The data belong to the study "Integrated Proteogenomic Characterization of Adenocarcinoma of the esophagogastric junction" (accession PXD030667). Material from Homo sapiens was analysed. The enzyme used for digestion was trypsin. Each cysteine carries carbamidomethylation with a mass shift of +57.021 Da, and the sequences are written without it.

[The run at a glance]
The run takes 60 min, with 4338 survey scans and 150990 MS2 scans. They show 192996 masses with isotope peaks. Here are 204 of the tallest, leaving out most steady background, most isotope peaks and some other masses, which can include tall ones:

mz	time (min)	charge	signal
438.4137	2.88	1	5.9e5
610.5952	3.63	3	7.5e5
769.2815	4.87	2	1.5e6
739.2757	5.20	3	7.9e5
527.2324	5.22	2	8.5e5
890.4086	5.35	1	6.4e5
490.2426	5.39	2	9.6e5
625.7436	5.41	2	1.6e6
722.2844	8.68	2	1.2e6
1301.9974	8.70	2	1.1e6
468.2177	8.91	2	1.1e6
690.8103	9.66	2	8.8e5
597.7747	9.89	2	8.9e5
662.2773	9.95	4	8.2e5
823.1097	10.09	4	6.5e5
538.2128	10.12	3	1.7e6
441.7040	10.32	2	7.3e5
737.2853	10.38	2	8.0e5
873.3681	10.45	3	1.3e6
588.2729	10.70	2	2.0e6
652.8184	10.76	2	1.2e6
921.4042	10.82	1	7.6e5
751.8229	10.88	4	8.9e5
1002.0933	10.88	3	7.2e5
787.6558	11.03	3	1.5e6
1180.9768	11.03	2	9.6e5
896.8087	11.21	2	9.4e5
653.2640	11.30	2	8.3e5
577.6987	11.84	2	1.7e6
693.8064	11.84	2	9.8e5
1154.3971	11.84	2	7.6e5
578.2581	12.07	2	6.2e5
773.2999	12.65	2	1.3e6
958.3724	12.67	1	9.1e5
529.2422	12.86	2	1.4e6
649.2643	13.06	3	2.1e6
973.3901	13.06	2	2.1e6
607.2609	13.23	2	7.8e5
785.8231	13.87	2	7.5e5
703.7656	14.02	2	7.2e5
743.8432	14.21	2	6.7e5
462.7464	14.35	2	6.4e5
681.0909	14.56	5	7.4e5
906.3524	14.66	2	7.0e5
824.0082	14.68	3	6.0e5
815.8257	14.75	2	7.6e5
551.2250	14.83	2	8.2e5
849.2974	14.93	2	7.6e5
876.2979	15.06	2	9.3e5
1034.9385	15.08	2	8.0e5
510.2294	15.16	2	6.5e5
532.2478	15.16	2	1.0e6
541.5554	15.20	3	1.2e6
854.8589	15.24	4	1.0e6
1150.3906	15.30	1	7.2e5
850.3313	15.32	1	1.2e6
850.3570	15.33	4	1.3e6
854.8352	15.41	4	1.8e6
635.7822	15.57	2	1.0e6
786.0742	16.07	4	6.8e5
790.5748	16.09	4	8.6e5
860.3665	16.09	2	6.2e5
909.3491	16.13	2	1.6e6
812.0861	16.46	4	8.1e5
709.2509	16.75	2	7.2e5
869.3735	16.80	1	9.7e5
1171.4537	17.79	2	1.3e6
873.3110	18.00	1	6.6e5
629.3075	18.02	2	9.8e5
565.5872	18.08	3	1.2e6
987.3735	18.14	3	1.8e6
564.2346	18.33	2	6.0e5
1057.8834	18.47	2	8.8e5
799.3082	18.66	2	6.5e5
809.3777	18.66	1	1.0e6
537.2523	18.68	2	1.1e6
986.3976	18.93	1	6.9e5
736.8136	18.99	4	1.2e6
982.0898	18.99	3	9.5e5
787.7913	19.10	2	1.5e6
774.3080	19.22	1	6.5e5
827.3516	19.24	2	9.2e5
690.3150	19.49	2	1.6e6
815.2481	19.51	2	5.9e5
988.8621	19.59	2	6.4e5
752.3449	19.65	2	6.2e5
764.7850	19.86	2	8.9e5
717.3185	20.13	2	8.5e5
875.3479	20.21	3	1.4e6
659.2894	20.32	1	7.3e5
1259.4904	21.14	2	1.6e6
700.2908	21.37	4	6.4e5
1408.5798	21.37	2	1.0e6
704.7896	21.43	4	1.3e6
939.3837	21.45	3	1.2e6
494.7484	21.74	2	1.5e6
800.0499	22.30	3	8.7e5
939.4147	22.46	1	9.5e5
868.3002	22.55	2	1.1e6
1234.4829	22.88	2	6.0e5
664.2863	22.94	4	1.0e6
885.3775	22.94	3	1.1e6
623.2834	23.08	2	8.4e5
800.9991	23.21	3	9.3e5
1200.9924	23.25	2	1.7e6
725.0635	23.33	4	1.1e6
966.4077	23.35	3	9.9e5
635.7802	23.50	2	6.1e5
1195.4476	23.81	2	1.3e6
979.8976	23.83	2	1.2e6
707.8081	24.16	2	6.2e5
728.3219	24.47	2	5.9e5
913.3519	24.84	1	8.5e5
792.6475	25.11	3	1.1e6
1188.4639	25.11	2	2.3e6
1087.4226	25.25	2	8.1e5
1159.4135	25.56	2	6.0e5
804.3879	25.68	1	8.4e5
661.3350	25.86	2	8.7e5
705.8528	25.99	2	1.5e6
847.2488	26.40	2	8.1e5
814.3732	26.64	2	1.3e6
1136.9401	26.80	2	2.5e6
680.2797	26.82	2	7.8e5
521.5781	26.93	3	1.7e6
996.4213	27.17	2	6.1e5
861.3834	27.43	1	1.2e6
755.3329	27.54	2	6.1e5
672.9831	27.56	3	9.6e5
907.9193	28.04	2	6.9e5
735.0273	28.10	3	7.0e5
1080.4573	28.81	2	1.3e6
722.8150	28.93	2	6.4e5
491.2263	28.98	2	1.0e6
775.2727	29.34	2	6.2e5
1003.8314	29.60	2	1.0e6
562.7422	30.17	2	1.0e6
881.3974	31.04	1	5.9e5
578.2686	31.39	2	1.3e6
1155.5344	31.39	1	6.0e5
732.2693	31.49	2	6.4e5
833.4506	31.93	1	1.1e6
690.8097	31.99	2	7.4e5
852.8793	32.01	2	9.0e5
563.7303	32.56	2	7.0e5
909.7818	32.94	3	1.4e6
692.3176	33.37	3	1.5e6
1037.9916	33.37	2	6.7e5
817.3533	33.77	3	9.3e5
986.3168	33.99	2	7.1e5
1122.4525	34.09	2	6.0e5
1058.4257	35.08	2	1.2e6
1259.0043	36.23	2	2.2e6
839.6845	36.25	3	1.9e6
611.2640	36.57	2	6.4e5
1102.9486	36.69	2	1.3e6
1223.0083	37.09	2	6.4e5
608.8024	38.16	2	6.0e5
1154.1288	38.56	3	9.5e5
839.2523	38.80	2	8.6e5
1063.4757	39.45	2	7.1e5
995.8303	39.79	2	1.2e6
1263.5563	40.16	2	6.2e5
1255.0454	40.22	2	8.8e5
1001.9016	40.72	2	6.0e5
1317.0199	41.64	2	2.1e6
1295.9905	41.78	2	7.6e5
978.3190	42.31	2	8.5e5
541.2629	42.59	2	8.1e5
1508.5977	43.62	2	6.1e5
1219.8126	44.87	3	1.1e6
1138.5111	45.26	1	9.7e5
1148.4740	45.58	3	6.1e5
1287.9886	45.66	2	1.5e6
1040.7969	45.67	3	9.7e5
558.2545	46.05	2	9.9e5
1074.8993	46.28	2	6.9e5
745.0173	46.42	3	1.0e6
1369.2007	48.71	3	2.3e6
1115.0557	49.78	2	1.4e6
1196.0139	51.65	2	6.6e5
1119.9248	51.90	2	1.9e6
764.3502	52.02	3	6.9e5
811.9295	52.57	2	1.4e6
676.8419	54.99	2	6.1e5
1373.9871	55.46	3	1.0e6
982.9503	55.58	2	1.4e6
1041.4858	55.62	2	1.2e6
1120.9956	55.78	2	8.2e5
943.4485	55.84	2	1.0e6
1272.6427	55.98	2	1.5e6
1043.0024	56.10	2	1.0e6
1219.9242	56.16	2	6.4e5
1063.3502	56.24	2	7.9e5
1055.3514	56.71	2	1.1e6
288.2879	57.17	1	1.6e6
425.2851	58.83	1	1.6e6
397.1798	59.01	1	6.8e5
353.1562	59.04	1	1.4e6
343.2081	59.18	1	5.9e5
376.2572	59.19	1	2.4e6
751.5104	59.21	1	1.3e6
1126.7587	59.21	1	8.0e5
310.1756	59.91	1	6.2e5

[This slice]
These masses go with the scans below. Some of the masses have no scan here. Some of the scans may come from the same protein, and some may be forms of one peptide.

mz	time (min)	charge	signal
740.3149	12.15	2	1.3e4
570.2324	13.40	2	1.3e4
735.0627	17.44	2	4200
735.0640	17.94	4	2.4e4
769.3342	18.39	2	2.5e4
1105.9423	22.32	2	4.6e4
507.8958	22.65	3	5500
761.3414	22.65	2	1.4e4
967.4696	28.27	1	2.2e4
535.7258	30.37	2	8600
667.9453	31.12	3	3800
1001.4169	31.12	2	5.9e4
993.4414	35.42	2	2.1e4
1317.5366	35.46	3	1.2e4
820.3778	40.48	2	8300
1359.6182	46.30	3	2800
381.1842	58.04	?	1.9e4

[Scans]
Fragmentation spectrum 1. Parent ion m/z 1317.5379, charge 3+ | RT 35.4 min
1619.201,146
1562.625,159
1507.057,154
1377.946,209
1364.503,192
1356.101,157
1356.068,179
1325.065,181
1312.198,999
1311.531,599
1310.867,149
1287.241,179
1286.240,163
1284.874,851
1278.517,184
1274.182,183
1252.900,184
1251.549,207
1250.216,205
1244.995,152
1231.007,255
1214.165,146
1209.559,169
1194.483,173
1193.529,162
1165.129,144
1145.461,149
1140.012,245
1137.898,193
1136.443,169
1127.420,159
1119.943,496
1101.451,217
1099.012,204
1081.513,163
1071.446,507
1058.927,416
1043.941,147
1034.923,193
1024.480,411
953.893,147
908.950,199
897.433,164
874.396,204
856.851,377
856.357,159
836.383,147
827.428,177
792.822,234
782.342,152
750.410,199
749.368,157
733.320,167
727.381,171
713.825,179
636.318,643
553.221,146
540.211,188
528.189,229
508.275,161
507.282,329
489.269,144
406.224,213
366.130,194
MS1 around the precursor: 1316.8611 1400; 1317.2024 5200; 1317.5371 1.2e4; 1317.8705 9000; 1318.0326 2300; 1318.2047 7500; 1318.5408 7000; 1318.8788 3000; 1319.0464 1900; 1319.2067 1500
Proposed peptides: unassigned

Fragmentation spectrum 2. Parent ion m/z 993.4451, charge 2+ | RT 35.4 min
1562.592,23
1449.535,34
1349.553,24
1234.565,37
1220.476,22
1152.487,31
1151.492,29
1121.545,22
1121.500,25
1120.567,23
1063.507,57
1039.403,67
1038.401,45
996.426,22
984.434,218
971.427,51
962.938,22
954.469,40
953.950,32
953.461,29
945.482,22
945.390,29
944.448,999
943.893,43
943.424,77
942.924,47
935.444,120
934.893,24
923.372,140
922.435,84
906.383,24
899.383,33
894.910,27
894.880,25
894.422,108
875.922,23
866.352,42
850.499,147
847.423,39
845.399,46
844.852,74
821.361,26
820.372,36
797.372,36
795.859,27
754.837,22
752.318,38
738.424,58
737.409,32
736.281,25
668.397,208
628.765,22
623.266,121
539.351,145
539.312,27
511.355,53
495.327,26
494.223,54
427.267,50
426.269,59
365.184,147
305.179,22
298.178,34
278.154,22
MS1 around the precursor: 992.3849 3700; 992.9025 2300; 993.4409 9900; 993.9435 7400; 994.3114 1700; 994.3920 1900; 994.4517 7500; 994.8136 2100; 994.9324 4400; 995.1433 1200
Proposed peptides:
  TPVKLES(+79.97)IDGNEEESMK (very strong)
Source protein: Gem-associated protein 5 (GEMIN5, Q8TEQ6)
Identified fragments: parent-H3PO4++ 944.448; parent-H2O++ 984.434; b6+ 668.397; y3+ 365.184; b8-H3PO4+ 850.499; b5+ 539.351; y8+ 923.372; y5+ 623.266; y16++ isotope 943.424; y14++ 844.852; b4+ 426.269; b9+ 1063.507; y4+ 494.223; a5+ 511.355; y16++ 942.924; y15-H3PO4++ 845.399; y9+ 1038.401; y7+ 866.352; y6+ 752.318; b11+ 1234.565; b3+ 298.178; b7-H3PO4+ 737.409; y10+ isotope 1152.487; y10+ 1151.492; y14-H3PO4++ 795.859; y12-H3PO4+ 1349.553; y2+ 278.154

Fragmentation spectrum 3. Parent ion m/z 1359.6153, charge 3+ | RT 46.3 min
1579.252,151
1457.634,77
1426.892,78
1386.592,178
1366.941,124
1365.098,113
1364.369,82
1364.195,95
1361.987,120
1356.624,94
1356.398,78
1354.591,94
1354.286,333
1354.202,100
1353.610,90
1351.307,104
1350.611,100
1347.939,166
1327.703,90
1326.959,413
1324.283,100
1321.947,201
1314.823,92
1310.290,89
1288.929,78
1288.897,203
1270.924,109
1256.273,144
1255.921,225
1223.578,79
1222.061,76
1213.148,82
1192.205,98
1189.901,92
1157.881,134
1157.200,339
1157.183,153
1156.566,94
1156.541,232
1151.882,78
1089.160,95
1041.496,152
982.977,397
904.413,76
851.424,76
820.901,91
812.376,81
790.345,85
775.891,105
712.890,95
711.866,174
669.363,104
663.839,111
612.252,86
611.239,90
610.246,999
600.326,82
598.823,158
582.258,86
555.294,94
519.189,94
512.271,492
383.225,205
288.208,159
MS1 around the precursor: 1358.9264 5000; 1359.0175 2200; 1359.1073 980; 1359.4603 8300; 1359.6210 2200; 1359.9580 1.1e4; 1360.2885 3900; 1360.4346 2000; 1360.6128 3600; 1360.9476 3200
Proposed peptides:
  T(+79.97)LSVEPSQQLDTASTEETDPETSQPEPNRPSELDLR (weak)
  TLS(+79.97)VEPSQQLDTASTEETDPETSQPEPNRPSELDLR (very weak)
The fragments leave the site open.
Source protein: Gem-associated protein 5 (GEMIN5, Q8TEQ6), if the peptide is right
Identified fragments (best match): b5+ 610.246; b5-H3PO4+ 512.271; parent-H3PO4+++ 1326.959; y17++ 982.977; b4-H3PO4+ 383.225; y12++ 711.866; y2+ 288.208; y10++ 598.823; y13++ 775.891; parent-H2O+++ 1353.610; y26++ 1457.634

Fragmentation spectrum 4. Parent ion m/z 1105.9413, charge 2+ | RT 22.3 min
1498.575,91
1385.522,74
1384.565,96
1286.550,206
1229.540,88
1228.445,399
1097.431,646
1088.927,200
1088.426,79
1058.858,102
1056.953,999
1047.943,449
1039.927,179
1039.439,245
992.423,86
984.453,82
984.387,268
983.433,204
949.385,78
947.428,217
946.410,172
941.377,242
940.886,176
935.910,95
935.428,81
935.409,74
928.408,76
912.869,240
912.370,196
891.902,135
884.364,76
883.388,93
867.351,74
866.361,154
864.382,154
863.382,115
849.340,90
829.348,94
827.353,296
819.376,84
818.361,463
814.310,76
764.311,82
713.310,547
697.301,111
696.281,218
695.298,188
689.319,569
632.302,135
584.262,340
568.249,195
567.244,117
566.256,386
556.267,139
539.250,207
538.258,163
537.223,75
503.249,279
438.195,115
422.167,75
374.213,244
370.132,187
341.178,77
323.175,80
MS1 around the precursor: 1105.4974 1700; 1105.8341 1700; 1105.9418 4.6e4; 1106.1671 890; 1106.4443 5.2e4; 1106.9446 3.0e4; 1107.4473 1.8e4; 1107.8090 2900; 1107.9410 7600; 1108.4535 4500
Proposed peptides:
  ENSGPVENGVS(+79.97)DQEGEEQAR (very strong)
Source protein: Gem-associated protein 5 (GEMIN5, Q8TEQ6)
Identified fragments: parent-H3PO4++ 1056.953; parent-NH3++ 1097.431; y6+ 689.319; b7+ 713.310; y7+ 818.361; y10+ 1228.445; b6-H2O+ 566.256; b6+ 584.262; b8+ 827.353; y4+ 503.249; y18++ 984.387; y3+ 374.213; y16++ isotope 912.869; b7-NH3+ 696.281; y12-H3PO4+ 1286.550; b10+ 983.433; y16++ 912.370; b7-H2O+ 695.298; b4-H2O+ 370.132; y17++ 940.886; y8+ 946.410; b9-H2O+ 866.361; a6+ 556.267; y5+ 632.302; y17-H3PO4++ 891.902; b6-NH3+ 567.244; y16-H3PO4++ 863.382; y12+ 1384.565; y18-H3PO4++ isotope 935.910; y13+ 1498.575; y11-H3PO4+ 1229.540; y19-H3PO4++ 992.423; b9+ 884.364; y14++ 814.310; y8-H2O+ 928.408; b9-NH3+ 867.351; y18-H3PO4++ 935.409

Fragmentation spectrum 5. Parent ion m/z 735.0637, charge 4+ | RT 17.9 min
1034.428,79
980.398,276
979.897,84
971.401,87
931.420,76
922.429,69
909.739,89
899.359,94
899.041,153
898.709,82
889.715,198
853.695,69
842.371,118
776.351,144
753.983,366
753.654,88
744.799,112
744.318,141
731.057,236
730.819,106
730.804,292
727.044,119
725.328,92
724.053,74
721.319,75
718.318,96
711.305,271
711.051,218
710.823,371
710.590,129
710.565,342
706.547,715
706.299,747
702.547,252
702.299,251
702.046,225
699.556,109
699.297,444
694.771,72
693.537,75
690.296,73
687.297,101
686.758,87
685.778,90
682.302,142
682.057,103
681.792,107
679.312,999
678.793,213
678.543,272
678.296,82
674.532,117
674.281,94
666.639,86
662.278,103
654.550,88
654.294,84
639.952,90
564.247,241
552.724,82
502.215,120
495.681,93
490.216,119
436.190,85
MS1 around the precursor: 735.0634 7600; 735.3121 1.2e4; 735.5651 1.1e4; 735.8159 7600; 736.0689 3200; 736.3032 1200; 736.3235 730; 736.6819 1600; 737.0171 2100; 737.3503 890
Proposed peptides:
  KEEDSHTTLHET(+79.97)PTTGNHYPSNHQP (weak)
  KEEDS(+79.97)HTTLHETPTTGNHYPSNHQP (very weak)
  KEEDSHT(+79.97)TLHETPTTGNHYPSNHQP (very weak)
  KEEDSHTT(+79.97)LHETPTTGNHYPSNHQP (very weak)
The fragments leave the site open.
Source protein: Phospholipid phosphatase 1 (PLPP1, O14494)
Identified fragments (best match): y6+ 679.312; b18+++ 699.297; parent-H3PO4++++ 710.565; parent-NH3++++ 730.804; y5-H2O+ 564.247; parent-NH3++++ isotope 731.057; b23+++ isotope 899.041; b4+ 502.215; y8++ 490.216; y7+ 842.371; b12++ 744.799; y6-NH3+ 662.278; y13++ 725.328; b19+++ 753.654; b17-NH3++ 971.401; internal-PSNH 436.190; b11++ 654.294; b17++ 979.897; b23+++ 898.709

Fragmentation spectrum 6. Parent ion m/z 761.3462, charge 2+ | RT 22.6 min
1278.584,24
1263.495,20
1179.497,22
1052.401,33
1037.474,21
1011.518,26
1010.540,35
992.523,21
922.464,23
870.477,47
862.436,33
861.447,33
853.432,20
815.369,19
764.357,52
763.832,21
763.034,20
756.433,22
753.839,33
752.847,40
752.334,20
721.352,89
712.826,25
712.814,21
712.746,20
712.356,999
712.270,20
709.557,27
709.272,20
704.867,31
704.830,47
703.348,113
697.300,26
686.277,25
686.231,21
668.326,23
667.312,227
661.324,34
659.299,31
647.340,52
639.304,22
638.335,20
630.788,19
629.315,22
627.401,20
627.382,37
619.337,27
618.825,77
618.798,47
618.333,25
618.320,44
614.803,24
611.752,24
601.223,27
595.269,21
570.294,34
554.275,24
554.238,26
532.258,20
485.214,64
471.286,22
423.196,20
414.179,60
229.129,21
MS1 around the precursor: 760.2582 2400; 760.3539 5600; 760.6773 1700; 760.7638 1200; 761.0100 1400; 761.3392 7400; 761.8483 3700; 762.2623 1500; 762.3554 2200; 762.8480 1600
Proposed peptides:
  MGPGAAS(+79.97)GGERPNLK (very strong)
Source protein: Ras-related protein Rab-1B (RAB1B, Q9H0U4) (or a close relative)
Identified fragments: parent-H3PO4++ 712.356; y13++ 667.312; b6+ 485.214; b5+ 414.179; y8+ 870.477; y12++ 618.798; y10-H3PO4+ 1010.540; b7-H3PO4+ 554.238; y13-H3PO4++ 618.333; y4+ 471.286; y6+ 756.433; b14-H3PO4++ 639.304; y9+ 1037.474; parent-H2O++ 752.334; y5+ 627.401

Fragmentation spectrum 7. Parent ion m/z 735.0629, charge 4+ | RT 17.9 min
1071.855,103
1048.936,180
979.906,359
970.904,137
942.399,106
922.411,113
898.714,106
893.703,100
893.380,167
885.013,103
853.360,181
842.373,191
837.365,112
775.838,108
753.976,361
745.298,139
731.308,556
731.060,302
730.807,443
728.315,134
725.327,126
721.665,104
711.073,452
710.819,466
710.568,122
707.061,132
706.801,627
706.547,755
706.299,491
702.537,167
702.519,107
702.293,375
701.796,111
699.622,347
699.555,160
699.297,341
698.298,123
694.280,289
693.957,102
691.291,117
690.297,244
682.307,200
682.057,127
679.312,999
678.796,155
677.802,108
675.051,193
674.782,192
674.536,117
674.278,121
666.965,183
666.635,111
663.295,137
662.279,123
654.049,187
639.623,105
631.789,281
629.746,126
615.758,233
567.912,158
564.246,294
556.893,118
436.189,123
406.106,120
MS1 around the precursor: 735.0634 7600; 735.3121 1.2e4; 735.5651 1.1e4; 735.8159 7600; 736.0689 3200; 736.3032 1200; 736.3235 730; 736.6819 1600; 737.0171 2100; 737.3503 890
Proposed peptides:
  KEEDS(+79.97)HTTLHETPTTGNHYPSNHQP (weak)
  KEEDSHT(+79.97)TLHETPTTGNHYPSNHQP (very weak)
  KEEDSHTT(+79.97)LHETPTTGNHYPSNHQP (very weak)
The fragments leave the site open.
Source protein: Phospholipid phosphatase 1 (PLPP1, O14494)
Identified fragments (best match): y6+ 679.312; parent-NH3++++ 2nd isotope 731.308; parent-NH3++++ 730.807; b17++ 979.906; b18+++ 699.297; parent-NH3++++ isotope 731.060; y5-H2O+ 564.246; b11++ 694.280; y7+ 842.373; b17-H2O++ 970.904; y13++ 725.327; internal-PSNH 436.189; y6-NH3+ 662.279; parent-H3PO4++++ 710.568; y14++ 775.838; b23+++ 898.714

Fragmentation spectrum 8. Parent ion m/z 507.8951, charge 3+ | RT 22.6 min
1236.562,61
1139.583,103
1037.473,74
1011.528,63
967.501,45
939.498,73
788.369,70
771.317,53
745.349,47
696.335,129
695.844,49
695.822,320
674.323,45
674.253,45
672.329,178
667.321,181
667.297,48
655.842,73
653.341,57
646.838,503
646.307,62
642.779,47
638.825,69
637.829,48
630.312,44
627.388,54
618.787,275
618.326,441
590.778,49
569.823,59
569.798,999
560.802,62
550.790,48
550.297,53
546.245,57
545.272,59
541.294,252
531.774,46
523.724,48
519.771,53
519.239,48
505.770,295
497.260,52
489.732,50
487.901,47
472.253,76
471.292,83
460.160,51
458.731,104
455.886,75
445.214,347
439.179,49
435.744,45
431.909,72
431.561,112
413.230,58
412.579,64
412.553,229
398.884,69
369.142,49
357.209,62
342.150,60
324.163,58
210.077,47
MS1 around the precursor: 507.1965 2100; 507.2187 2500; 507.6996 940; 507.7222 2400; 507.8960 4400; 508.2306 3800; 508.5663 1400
Same neutral mass as scan 6, at another charge and at about the same time. The peaks in common include that scan's y4+, y5+, y9+, y12++ and y13++.
Proposed peptides:
  MGPGAAS(+79.97)GGERPNLK (very strong)
Source protein: Ras-related protein Rab-1B (RAB1B, Q9H0U4) (or a close relative)
Identified fragments: y12-H3PO4++ 569.798; y14-H3PO4++ 646.838; y13-H3PO4++ 618.326; y13+++ 445.214; y14++ 695.822; y10-H3PO4++ 505.770; y12++ 618.787; y11-H3PO4++ 541.294; y13++ 667.321; y4+ 471.292; y9+ 1037.473; y9-H3PO4+ 939.498; y3-NH3+ 357.209; y12+ 1236.562; y10-NH3++ 546.245; y5+ 627.388; y9++ 519.239; y8++ 435.744

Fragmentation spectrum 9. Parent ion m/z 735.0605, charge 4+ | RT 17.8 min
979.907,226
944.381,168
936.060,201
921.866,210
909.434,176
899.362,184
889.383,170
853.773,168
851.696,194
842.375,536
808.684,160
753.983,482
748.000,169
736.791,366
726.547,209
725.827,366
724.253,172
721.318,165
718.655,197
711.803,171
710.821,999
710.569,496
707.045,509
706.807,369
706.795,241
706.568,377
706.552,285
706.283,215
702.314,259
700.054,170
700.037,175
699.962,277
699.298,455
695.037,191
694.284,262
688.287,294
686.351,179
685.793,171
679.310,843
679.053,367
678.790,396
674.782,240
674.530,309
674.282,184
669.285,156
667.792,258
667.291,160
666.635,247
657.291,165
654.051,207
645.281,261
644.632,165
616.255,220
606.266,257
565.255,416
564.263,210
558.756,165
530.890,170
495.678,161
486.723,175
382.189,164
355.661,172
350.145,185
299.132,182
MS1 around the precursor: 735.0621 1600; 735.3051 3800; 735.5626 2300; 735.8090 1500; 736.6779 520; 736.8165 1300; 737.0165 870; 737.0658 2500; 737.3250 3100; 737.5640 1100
Proposed peptides:
  KEEDS(+79.97)HTTLHETPTTGNHYPSNHQP (very weak)
  KEEDSHT(+79.97)TLHETPTTGNHYPSNHQP (very weak)
  KEEDSHTT(+79.97)LHETPTTGNHYPSNHQP (very weak)
  KEEDSHTTLHET(+79.97)PTTGNHYPSNHQP (very weak)
The fragments leave the site open.
Source protein: Phospholipid phosphatase 1 (PLPP1, O14494), if the peptide is right
Identified fragments (best match): parent-H3PO4++++ isotope 710.821; y6+ 679.310; y7+ 842.375; parent-H3PO4++++ 710.569; b18+++ 699.298; b11++ 694.284; b11-H3PO4++ 645.281; y12-H2O++ 667.792; y16+++ 606.266; b17++ 979.907; y5-H2O+ 564.263; internal-PSN 299.132; b8-H2O++ 495.678

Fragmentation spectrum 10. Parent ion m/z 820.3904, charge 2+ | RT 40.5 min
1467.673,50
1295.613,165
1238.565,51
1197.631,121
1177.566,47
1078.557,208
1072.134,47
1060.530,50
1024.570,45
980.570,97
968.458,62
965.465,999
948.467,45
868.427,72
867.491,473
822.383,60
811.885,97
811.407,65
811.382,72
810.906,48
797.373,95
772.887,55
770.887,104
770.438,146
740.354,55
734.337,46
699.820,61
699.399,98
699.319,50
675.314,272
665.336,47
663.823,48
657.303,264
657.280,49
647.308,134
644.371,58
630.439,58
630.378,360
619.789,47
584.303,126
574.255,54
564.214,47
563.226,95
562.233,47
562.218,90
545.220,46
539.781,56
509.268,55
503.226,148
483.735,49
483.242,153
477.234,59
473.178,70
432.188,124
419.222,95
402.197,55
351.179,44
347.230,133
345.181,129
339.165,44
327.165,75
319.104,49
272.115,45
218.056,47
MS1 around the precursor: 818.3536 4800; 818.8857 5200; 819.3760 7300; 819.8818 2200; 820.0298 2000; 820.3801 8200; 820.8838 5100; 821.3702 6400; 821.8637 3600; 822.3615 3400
Proposed peptides:
  TAATGCLPAS(+79.97)PSVSLK (very strong)
Source protein: Ectoderm-neural cortex protein 1 (ENC1, O14682)
Identified fragments: y9+ 965.465; y9-H3PO4+ 867.491; y6+ 630.378; b7+ 675.314; b7-H2O+ 657.303; y10+ 1078.557; y12+ 1295.613; y9++ 483.242; y8-H3PO4+ 770.438; y3+ 347.230; b4+ 345.181; internal-TGCL 432.188; y12-H3PO4+ 1197.631; y7-H3PO4+ 699.399; y10-H3PO4+ 980.570; parent-NH3++ 811.885; y7+ 797.373; b4-H2O+ 327.165; y8+ 868.427; parent-H2O++ 811.382; y10++ 539.781; b5+ 402.197; y11+ 1238.565; y10-H2O+ 1060.530; y14+ 1467.673; b6+ 562.233; y11++ 619.789; y14++ 734.337

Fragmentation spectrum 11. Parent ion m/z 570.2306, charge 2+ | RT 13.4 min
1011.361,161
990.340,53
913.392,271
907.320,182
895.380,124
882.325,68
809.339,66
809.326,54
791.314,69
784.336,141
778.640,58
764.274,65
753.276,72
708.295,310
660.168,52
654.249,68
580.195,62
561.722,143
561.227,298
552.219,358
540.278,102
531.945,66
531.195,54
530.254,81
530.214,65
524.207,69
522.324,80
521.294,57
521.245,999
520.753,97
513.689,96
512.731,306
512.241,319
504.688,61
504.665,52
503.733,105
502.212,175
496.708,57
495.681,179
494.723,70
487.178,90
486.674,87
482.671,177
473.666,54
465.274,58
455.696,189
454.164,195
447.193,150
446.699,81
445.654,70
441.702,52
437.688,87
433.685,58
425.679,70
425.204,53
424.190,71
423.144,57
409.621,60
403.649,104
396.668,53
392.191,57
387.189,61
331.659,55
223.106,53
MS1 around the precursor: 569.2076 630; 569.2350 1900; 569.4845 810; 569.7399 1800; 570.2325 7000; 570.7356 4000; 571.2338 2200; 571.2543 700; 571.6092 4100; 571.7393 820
Proposed peptides:
  KEEDS(+79.97)HTTL (strong)
  KEEDSHT(+79.97)TL (very weak)
The fragments leave the site open.
Source protein: Phospholipid phosphatase 1 (PLPP1, O14494)
Identified fragments (best match): parent-H3PO4++ 521.245; b6-H3PO4+ 708.295; parent-H2O++ 561.227; y8-H3PO4+ 913.392; b7++ 454.164; b8-H3PO4++ 455.696; b7+ 907.320; b8-H2O++ 495.681; b4+ 502.212; y8+ 1011.361; parent-NH3++ 561.722; y7-H3PO4+ 784.336; y5-H3PO4+ 540.278; y6+ 753.276; b7-NH3++ 445.654; y7+ 882.325; b7-H3PO4+ 809.339; b3+ 387.189; b8++ 504.688

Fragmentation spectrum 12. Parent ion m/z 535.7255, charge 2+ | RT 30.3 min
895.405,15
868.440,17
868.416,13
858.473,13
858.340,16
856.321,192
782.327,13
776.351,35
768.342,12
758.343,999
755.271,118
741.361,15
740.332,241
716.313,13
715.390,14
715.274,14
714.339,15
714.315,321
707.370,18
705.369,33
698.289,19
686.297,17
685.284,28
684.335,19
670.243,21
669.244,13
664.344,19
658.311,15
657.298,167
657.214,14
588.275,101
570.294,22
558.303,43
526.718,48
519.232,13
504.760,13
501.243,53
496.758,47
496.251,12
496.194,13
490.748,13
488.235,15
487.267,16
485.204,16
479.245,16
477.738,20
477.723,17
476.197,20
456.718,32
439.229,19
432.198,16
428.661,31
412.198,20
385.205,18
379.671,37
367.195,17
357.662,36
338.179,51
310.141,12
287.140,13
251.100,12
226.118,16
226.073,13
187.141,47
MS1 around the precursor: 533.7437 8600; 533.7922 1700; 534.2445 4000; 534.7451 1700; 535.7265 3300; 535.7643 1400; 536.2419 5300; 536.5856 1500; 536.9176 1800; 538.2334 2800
Proposed peptides:
  TITS(+79.97)SYYR (very strong)
Source protein: Ras-related protein Rab-1B (RAB1B, Q9H0U4) (or a close relative)
Identified fragments: y6-H3PO4+ 758.343; y6+ 856.321; y5-H3PO4+ 657.298; y5+ 755.271; y4+ 588.275; y3+ 501.243; y2+ 338.179; parent-H2O++ 526.718; a2+ 187.141; y6-H3PO4++ 379.671; y6++ 428.661; y7-H2O++ 476.197; b4-H3PO4+ 385.205; y7++ 485.204; b6-H2O+ 715.274; internal-SY 251.100

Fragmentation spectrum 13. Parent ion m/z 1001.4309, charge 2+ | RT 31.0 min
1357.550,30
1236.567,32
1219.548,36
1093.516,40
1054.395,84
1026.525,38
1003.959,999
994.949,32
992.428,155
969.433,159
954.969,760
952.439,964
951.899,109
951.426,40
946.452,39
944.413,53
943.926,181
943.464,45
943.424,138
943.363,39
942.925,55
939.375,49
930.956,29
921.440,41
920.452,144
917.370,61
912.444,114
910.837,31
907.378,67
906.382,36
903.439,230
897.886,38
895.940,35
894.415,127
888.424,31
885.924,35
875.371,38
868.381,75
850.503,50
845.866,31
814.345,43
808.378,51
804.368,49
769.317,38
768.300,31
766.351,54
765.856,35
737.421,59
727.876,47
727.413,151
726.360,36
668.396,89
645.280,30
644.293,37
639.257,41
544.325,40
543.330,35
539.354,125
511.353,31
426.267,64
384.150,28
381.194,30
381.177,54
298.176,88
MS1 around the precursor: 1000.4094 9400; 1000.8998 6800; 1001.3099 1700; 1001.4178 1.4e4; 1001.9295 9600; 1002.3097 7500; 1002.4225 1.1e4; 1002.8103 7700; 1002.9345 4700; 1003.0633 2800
Against scan 2, the neutral mass is about 15.97 Da heavier. Recurring here: scan 2's b3+, b4+, b5+ and b6+. Shifted by that mass: that scan's y6+ to 768.300, y9+ to 1054.395.
Proposed peptides:
  TPVKLES(+79.97)IDGNEEESM(+15.99)K (very strong)
Source protein: Gem-associated protein 5 (GEMIN5, Q8TEQ6)
Identified fragments: parent-H3PO4++ 952.439; parent-CH4SO++ 969.433; parent-H2O++ 992.428; b5+ 539.354; b6+ 668.396; b3+ 298.176; y9+ 1054.395; b4+ 426.267; b7-H3PO4+ 737.421; y3+ 381.177; b8-H3PO4+ 850.503; y8+ 939.375; y5+ 639.257; y8-CH4SO+ 875.371; b15-H2O++ 845.866; y6+ 768.300

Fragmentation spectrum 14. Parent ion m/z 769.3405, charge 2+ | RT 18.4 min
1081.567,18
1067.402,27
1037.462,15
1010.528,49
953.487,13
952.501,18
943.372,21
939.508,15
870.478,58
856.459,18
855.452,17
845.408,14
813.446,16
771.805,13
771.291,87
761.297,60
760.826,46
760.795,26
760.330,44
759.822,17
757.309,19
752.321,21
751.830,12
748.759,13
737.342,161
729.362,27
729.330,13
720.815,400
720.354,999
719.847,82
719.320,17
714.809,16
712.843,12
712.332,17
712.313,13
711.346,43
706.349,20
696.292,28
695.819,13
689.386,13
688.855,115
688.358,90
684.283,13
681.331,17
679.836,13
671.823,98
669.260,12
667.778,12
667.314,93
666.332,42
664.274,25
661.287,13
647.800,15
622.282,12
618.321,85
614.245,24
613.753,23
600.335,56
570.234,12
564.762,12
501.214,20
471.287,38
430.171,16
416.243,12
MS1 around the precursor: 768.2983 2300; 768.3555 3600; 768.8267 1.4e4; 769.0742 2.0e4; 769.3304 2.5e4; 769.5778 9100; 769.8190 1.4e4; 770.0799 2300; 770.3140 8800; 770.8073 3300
Relative to scan 6, this peptide measures about 15.99 Da heavier. The peaks in common include that scan's y4+, y8+, y9+ and y13++. Moved by the same mass: scan 6's b5+ to 430.171, b6+ to 501.214.
Proposed peptides:
  M(+15.99)GPGAAS(+79.97)GGERPNLK (very strong)
Source protein: Ras-related protein Rab-1B (RAB1B, Q9H0U4) (or a close relative)
Identified fragments: parent-H3PO4++ 720.354; parent-CH4SO++ 737.342; y13++ 667.314; y13-H3PO4++ 618.321; y8+ 870.478; y10-H3PO4+ 1010.528; parent-NH3++ 760.826; parent-H2O++ 760.330; y4+ 471.287; b14++ 696.292; b11+ 1067.402; b6+ 501.214; y11-H3PO4+ 1081.567; b5+ 430.171; y7+ 813.446; y9+ 1037.462; y9-H3PO4+ 939.508; y14++ 695.819; b9-H3PO4+ 684.283; b7-H3PO4+ 570.234

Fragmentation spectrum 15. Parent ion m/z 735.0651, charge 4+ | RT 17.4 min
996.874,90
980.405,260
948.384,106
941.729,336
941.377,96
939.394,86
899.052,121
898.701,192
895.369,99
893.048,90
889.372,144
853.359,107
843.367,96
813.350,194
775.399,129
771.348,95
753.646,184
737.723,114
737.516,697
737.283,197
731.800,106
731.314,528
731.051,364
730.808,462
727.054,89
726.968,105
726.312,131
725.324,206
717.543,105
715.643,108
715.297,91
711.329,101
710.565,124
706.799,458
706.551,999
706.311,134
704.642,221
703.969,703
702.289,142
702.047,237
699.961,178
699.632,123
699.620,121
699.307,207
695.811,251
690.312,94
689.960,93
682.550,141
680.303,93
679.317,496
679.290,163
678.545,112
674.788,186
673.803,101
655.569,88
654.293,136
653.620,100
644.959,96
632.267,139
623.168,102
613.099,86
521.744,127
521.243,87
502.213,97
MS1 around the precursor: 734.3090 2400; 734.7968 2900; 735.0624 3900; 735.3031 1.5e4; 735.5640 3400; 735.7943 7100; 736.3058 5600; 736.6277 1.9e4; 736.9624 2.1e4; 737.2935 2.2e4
Proposed peptides:
  KEEDSHTTLHET(+79.97)PTTGNHYPSNHQP (moderate)
  KEEDSHTTLHETPTTGNHY(+79.97)PSNHQP (very weak)
  KEEDS(+79.97)HTTLHETPTTGNHYPSNHQP (very weak)
  KEEDSHT(+79.97)TLHETPTTGNHYPSNHQP (very weak)
The fragments leave the site open.
Source protein: Phospholipid phosphatase 1 (PLPP1, O14494)
Identified fragments (best match): y6+ 679.317; parent-NH3++++ 730.808; b12-H3PO4++ 695.811; b18+++ 699.307; y13++ 725.324; b23+++ 898.701; b19+++ 753.646; b11++ 654.293; b6+ 726.312; parent-H3PO4++++ 710.565; b17+++ 653.620; b4+ 502.213; b9++ 521.243

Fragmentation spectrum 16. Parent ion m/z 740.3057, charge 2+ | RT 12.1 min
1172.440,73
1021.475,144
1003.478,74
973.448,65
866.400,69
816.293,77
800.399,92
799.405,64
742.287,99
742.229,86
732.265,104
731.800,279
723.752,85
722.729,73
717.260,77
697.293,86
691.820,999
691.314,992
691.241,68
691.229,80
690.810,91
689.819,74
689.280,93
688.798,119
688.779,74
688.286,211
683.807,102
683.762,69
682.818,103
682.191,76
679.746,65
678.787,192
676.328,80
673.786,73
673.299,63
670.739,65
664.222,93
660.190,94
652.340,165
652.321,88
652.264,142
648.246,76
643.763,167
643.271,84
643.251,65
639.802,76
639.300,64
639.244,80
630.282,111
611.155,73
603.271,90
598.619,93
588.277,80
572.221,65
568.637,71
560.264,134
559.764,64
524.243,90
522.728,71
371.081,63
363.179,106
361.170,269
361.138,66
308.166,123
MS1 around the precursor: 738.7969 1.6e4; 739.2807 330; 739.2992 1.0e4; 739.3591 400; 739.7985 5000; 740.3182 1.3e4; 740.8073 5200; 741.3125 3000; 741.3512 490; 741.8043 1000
Proposed peptides:
  HGLSEKGDS(+79.97)QPSAS (very strong)
Source protein: OCIA domain-containing protein 2 (OCIAD2, Q56VL3)
Identified fragments: parent-H3PO4++ isotope 691.820; parent-H3PO4++ 691.314; parent-NH3++ 731.800; y4+ 361.170; b13-H2O++ 678.787; b12-NH3++ 643.763; b6+ 652.340; b10-H3PO4+ 1021.475; b12++ 652.264; b3+ 308.166; b5+ 524.243; b12-H3PO4++ 603.271; y12++ 643.271; y11+ 1172.440; b12-H2O++ 643.251; b11-H3PO4++ 559.764

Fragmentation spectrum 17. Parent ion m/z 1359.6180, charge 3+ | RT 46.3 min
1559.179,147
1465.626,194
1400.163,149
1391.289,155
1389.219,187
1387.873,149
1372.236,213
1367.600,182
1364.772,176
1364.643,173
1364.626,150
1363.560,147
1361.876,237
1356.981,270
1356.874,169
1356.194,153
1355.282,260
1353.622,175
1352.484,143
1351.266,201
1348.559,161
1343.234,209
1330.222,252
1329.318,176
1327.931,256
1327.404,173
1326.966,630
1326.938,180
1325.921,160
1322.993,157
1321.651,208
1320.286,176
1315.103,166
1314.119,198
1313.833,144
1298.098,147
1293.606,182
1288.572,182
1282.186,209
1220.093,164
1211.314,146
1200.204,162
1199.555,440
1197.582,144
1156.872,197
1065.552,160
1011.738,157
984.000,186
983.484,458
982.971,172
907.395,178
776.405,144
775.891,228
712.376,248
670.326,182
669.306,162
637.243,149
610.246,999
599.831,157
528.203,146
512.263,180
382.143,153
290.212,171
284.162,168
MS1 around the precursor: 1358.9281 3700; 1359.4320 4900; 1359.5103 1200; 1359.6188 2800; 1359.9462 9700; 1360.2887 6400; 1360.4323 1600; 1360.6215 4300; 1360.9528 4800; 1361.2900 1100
Proposed peptides:
  TLS(+79.97)VEPSQQLDTASTEETDPETSQPEPNRPSELDLR (very weak)
  T(+79.97)LSVEPSQQLDTASTEETDPETSQPEPNRPSELDLR (very weak)
The fragments leave the site open.
Source protein: Gem-associated protein 5 (GEMIN5, Q8TEQ6), if the peptide is right
Identified fragments (best match): b5+ 610.246; parent-H3PO4+++ 1326.966; y13++ 775.891; y23++ 1314.119; b5-H3PO4+ 512.263; parent-H2O+++ 1353.622; y17++ 982.971; b3-H3PO4+ 284.162; b10-H3PO4+ 1065.552; b3+ 382.143; y25++ 1400.163

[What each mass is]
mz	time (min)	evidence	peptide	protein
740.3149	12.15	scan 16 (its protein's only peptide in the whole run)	HGLSEKGDS(+79.97)QPSAS	OCIAD2 (rests on one peptide)
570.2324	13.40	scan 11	KEEDS(+79.97)HTTL (site uncertain)	PLPP1
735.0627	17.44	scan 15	KEEDSHTTLHET(+79.97)PTTGNHYPSNHQP (site uncertain)	PLPP1
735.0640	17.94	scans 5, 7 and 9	KEEDS(+79.97)HTTLHETPTTGNHYPSNHQP (site uncertain)	PLPP1
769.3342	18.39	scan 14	M(+15.99)GPGAAS(+79.97)GGERPNLK	RAB1B (or a close relative)
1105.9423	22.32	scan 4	ENSGPVENGVS(+79.97)DQEGEEQAR	GEMIN5
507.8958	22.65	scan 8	MGPGAAS(+79.97)GGERPNLK	RAB1B (or a close relative)
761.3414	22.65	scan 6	MGPGAAS(+79.97)GGERPNLK	RAB1B (or a close relative)
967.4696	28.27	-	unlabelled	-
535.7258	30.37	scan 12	TITS(+79.97)SYYR	RAB1B (or a close relative)
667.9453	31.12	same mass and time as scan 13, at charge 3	TPVKLES(+79.97)IDGNEEESM(+15.99)K	GEMIN5
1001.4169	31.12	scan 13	TPVKLES(+79.97)IDGNEEESM(+15.99)K	GEMIN5
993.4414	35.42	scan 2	TPVKLES(+79.97)IDGNEEESMK	GEMIN5
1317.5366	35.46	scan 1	unlabelled	-
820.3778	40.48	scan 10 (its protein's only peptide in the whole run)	TAATGCLPAS(+79.97)PSVSLK	ENC1 (rests on one peptide)
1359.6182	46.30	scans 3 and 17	T(+79.97)LSVEPSQQLDTASTEETDPETSQPEPNRPSELDLR (only a guess)	GEMIN5, if the peptide is right
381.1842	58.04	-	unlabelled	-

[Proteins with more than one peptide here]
- Scans 2, 4 and 13: 2 peptides of Gem-associated protein 5 (GEMIN5, Q8TEQ6). These scans cover residues 751-787 of its 1508 residues. Scans 3 and 17 may belong here too.
- Scans 5, 7, 11 and 15: 2 peptides of Phospholipid phosphatase 1 (PLPP1, O14494). These scans cover residues 260-284 of its 284 residues. Scan 9 may belong here too.
- Scans 6, 8, 12 and 14: 2 peptides of Ras-related protein Rab-1B (RAB1B, Q9H0U4). These scans cover residues 72-79 and 173-187 of its 201 residues. Each could also come from a close relative.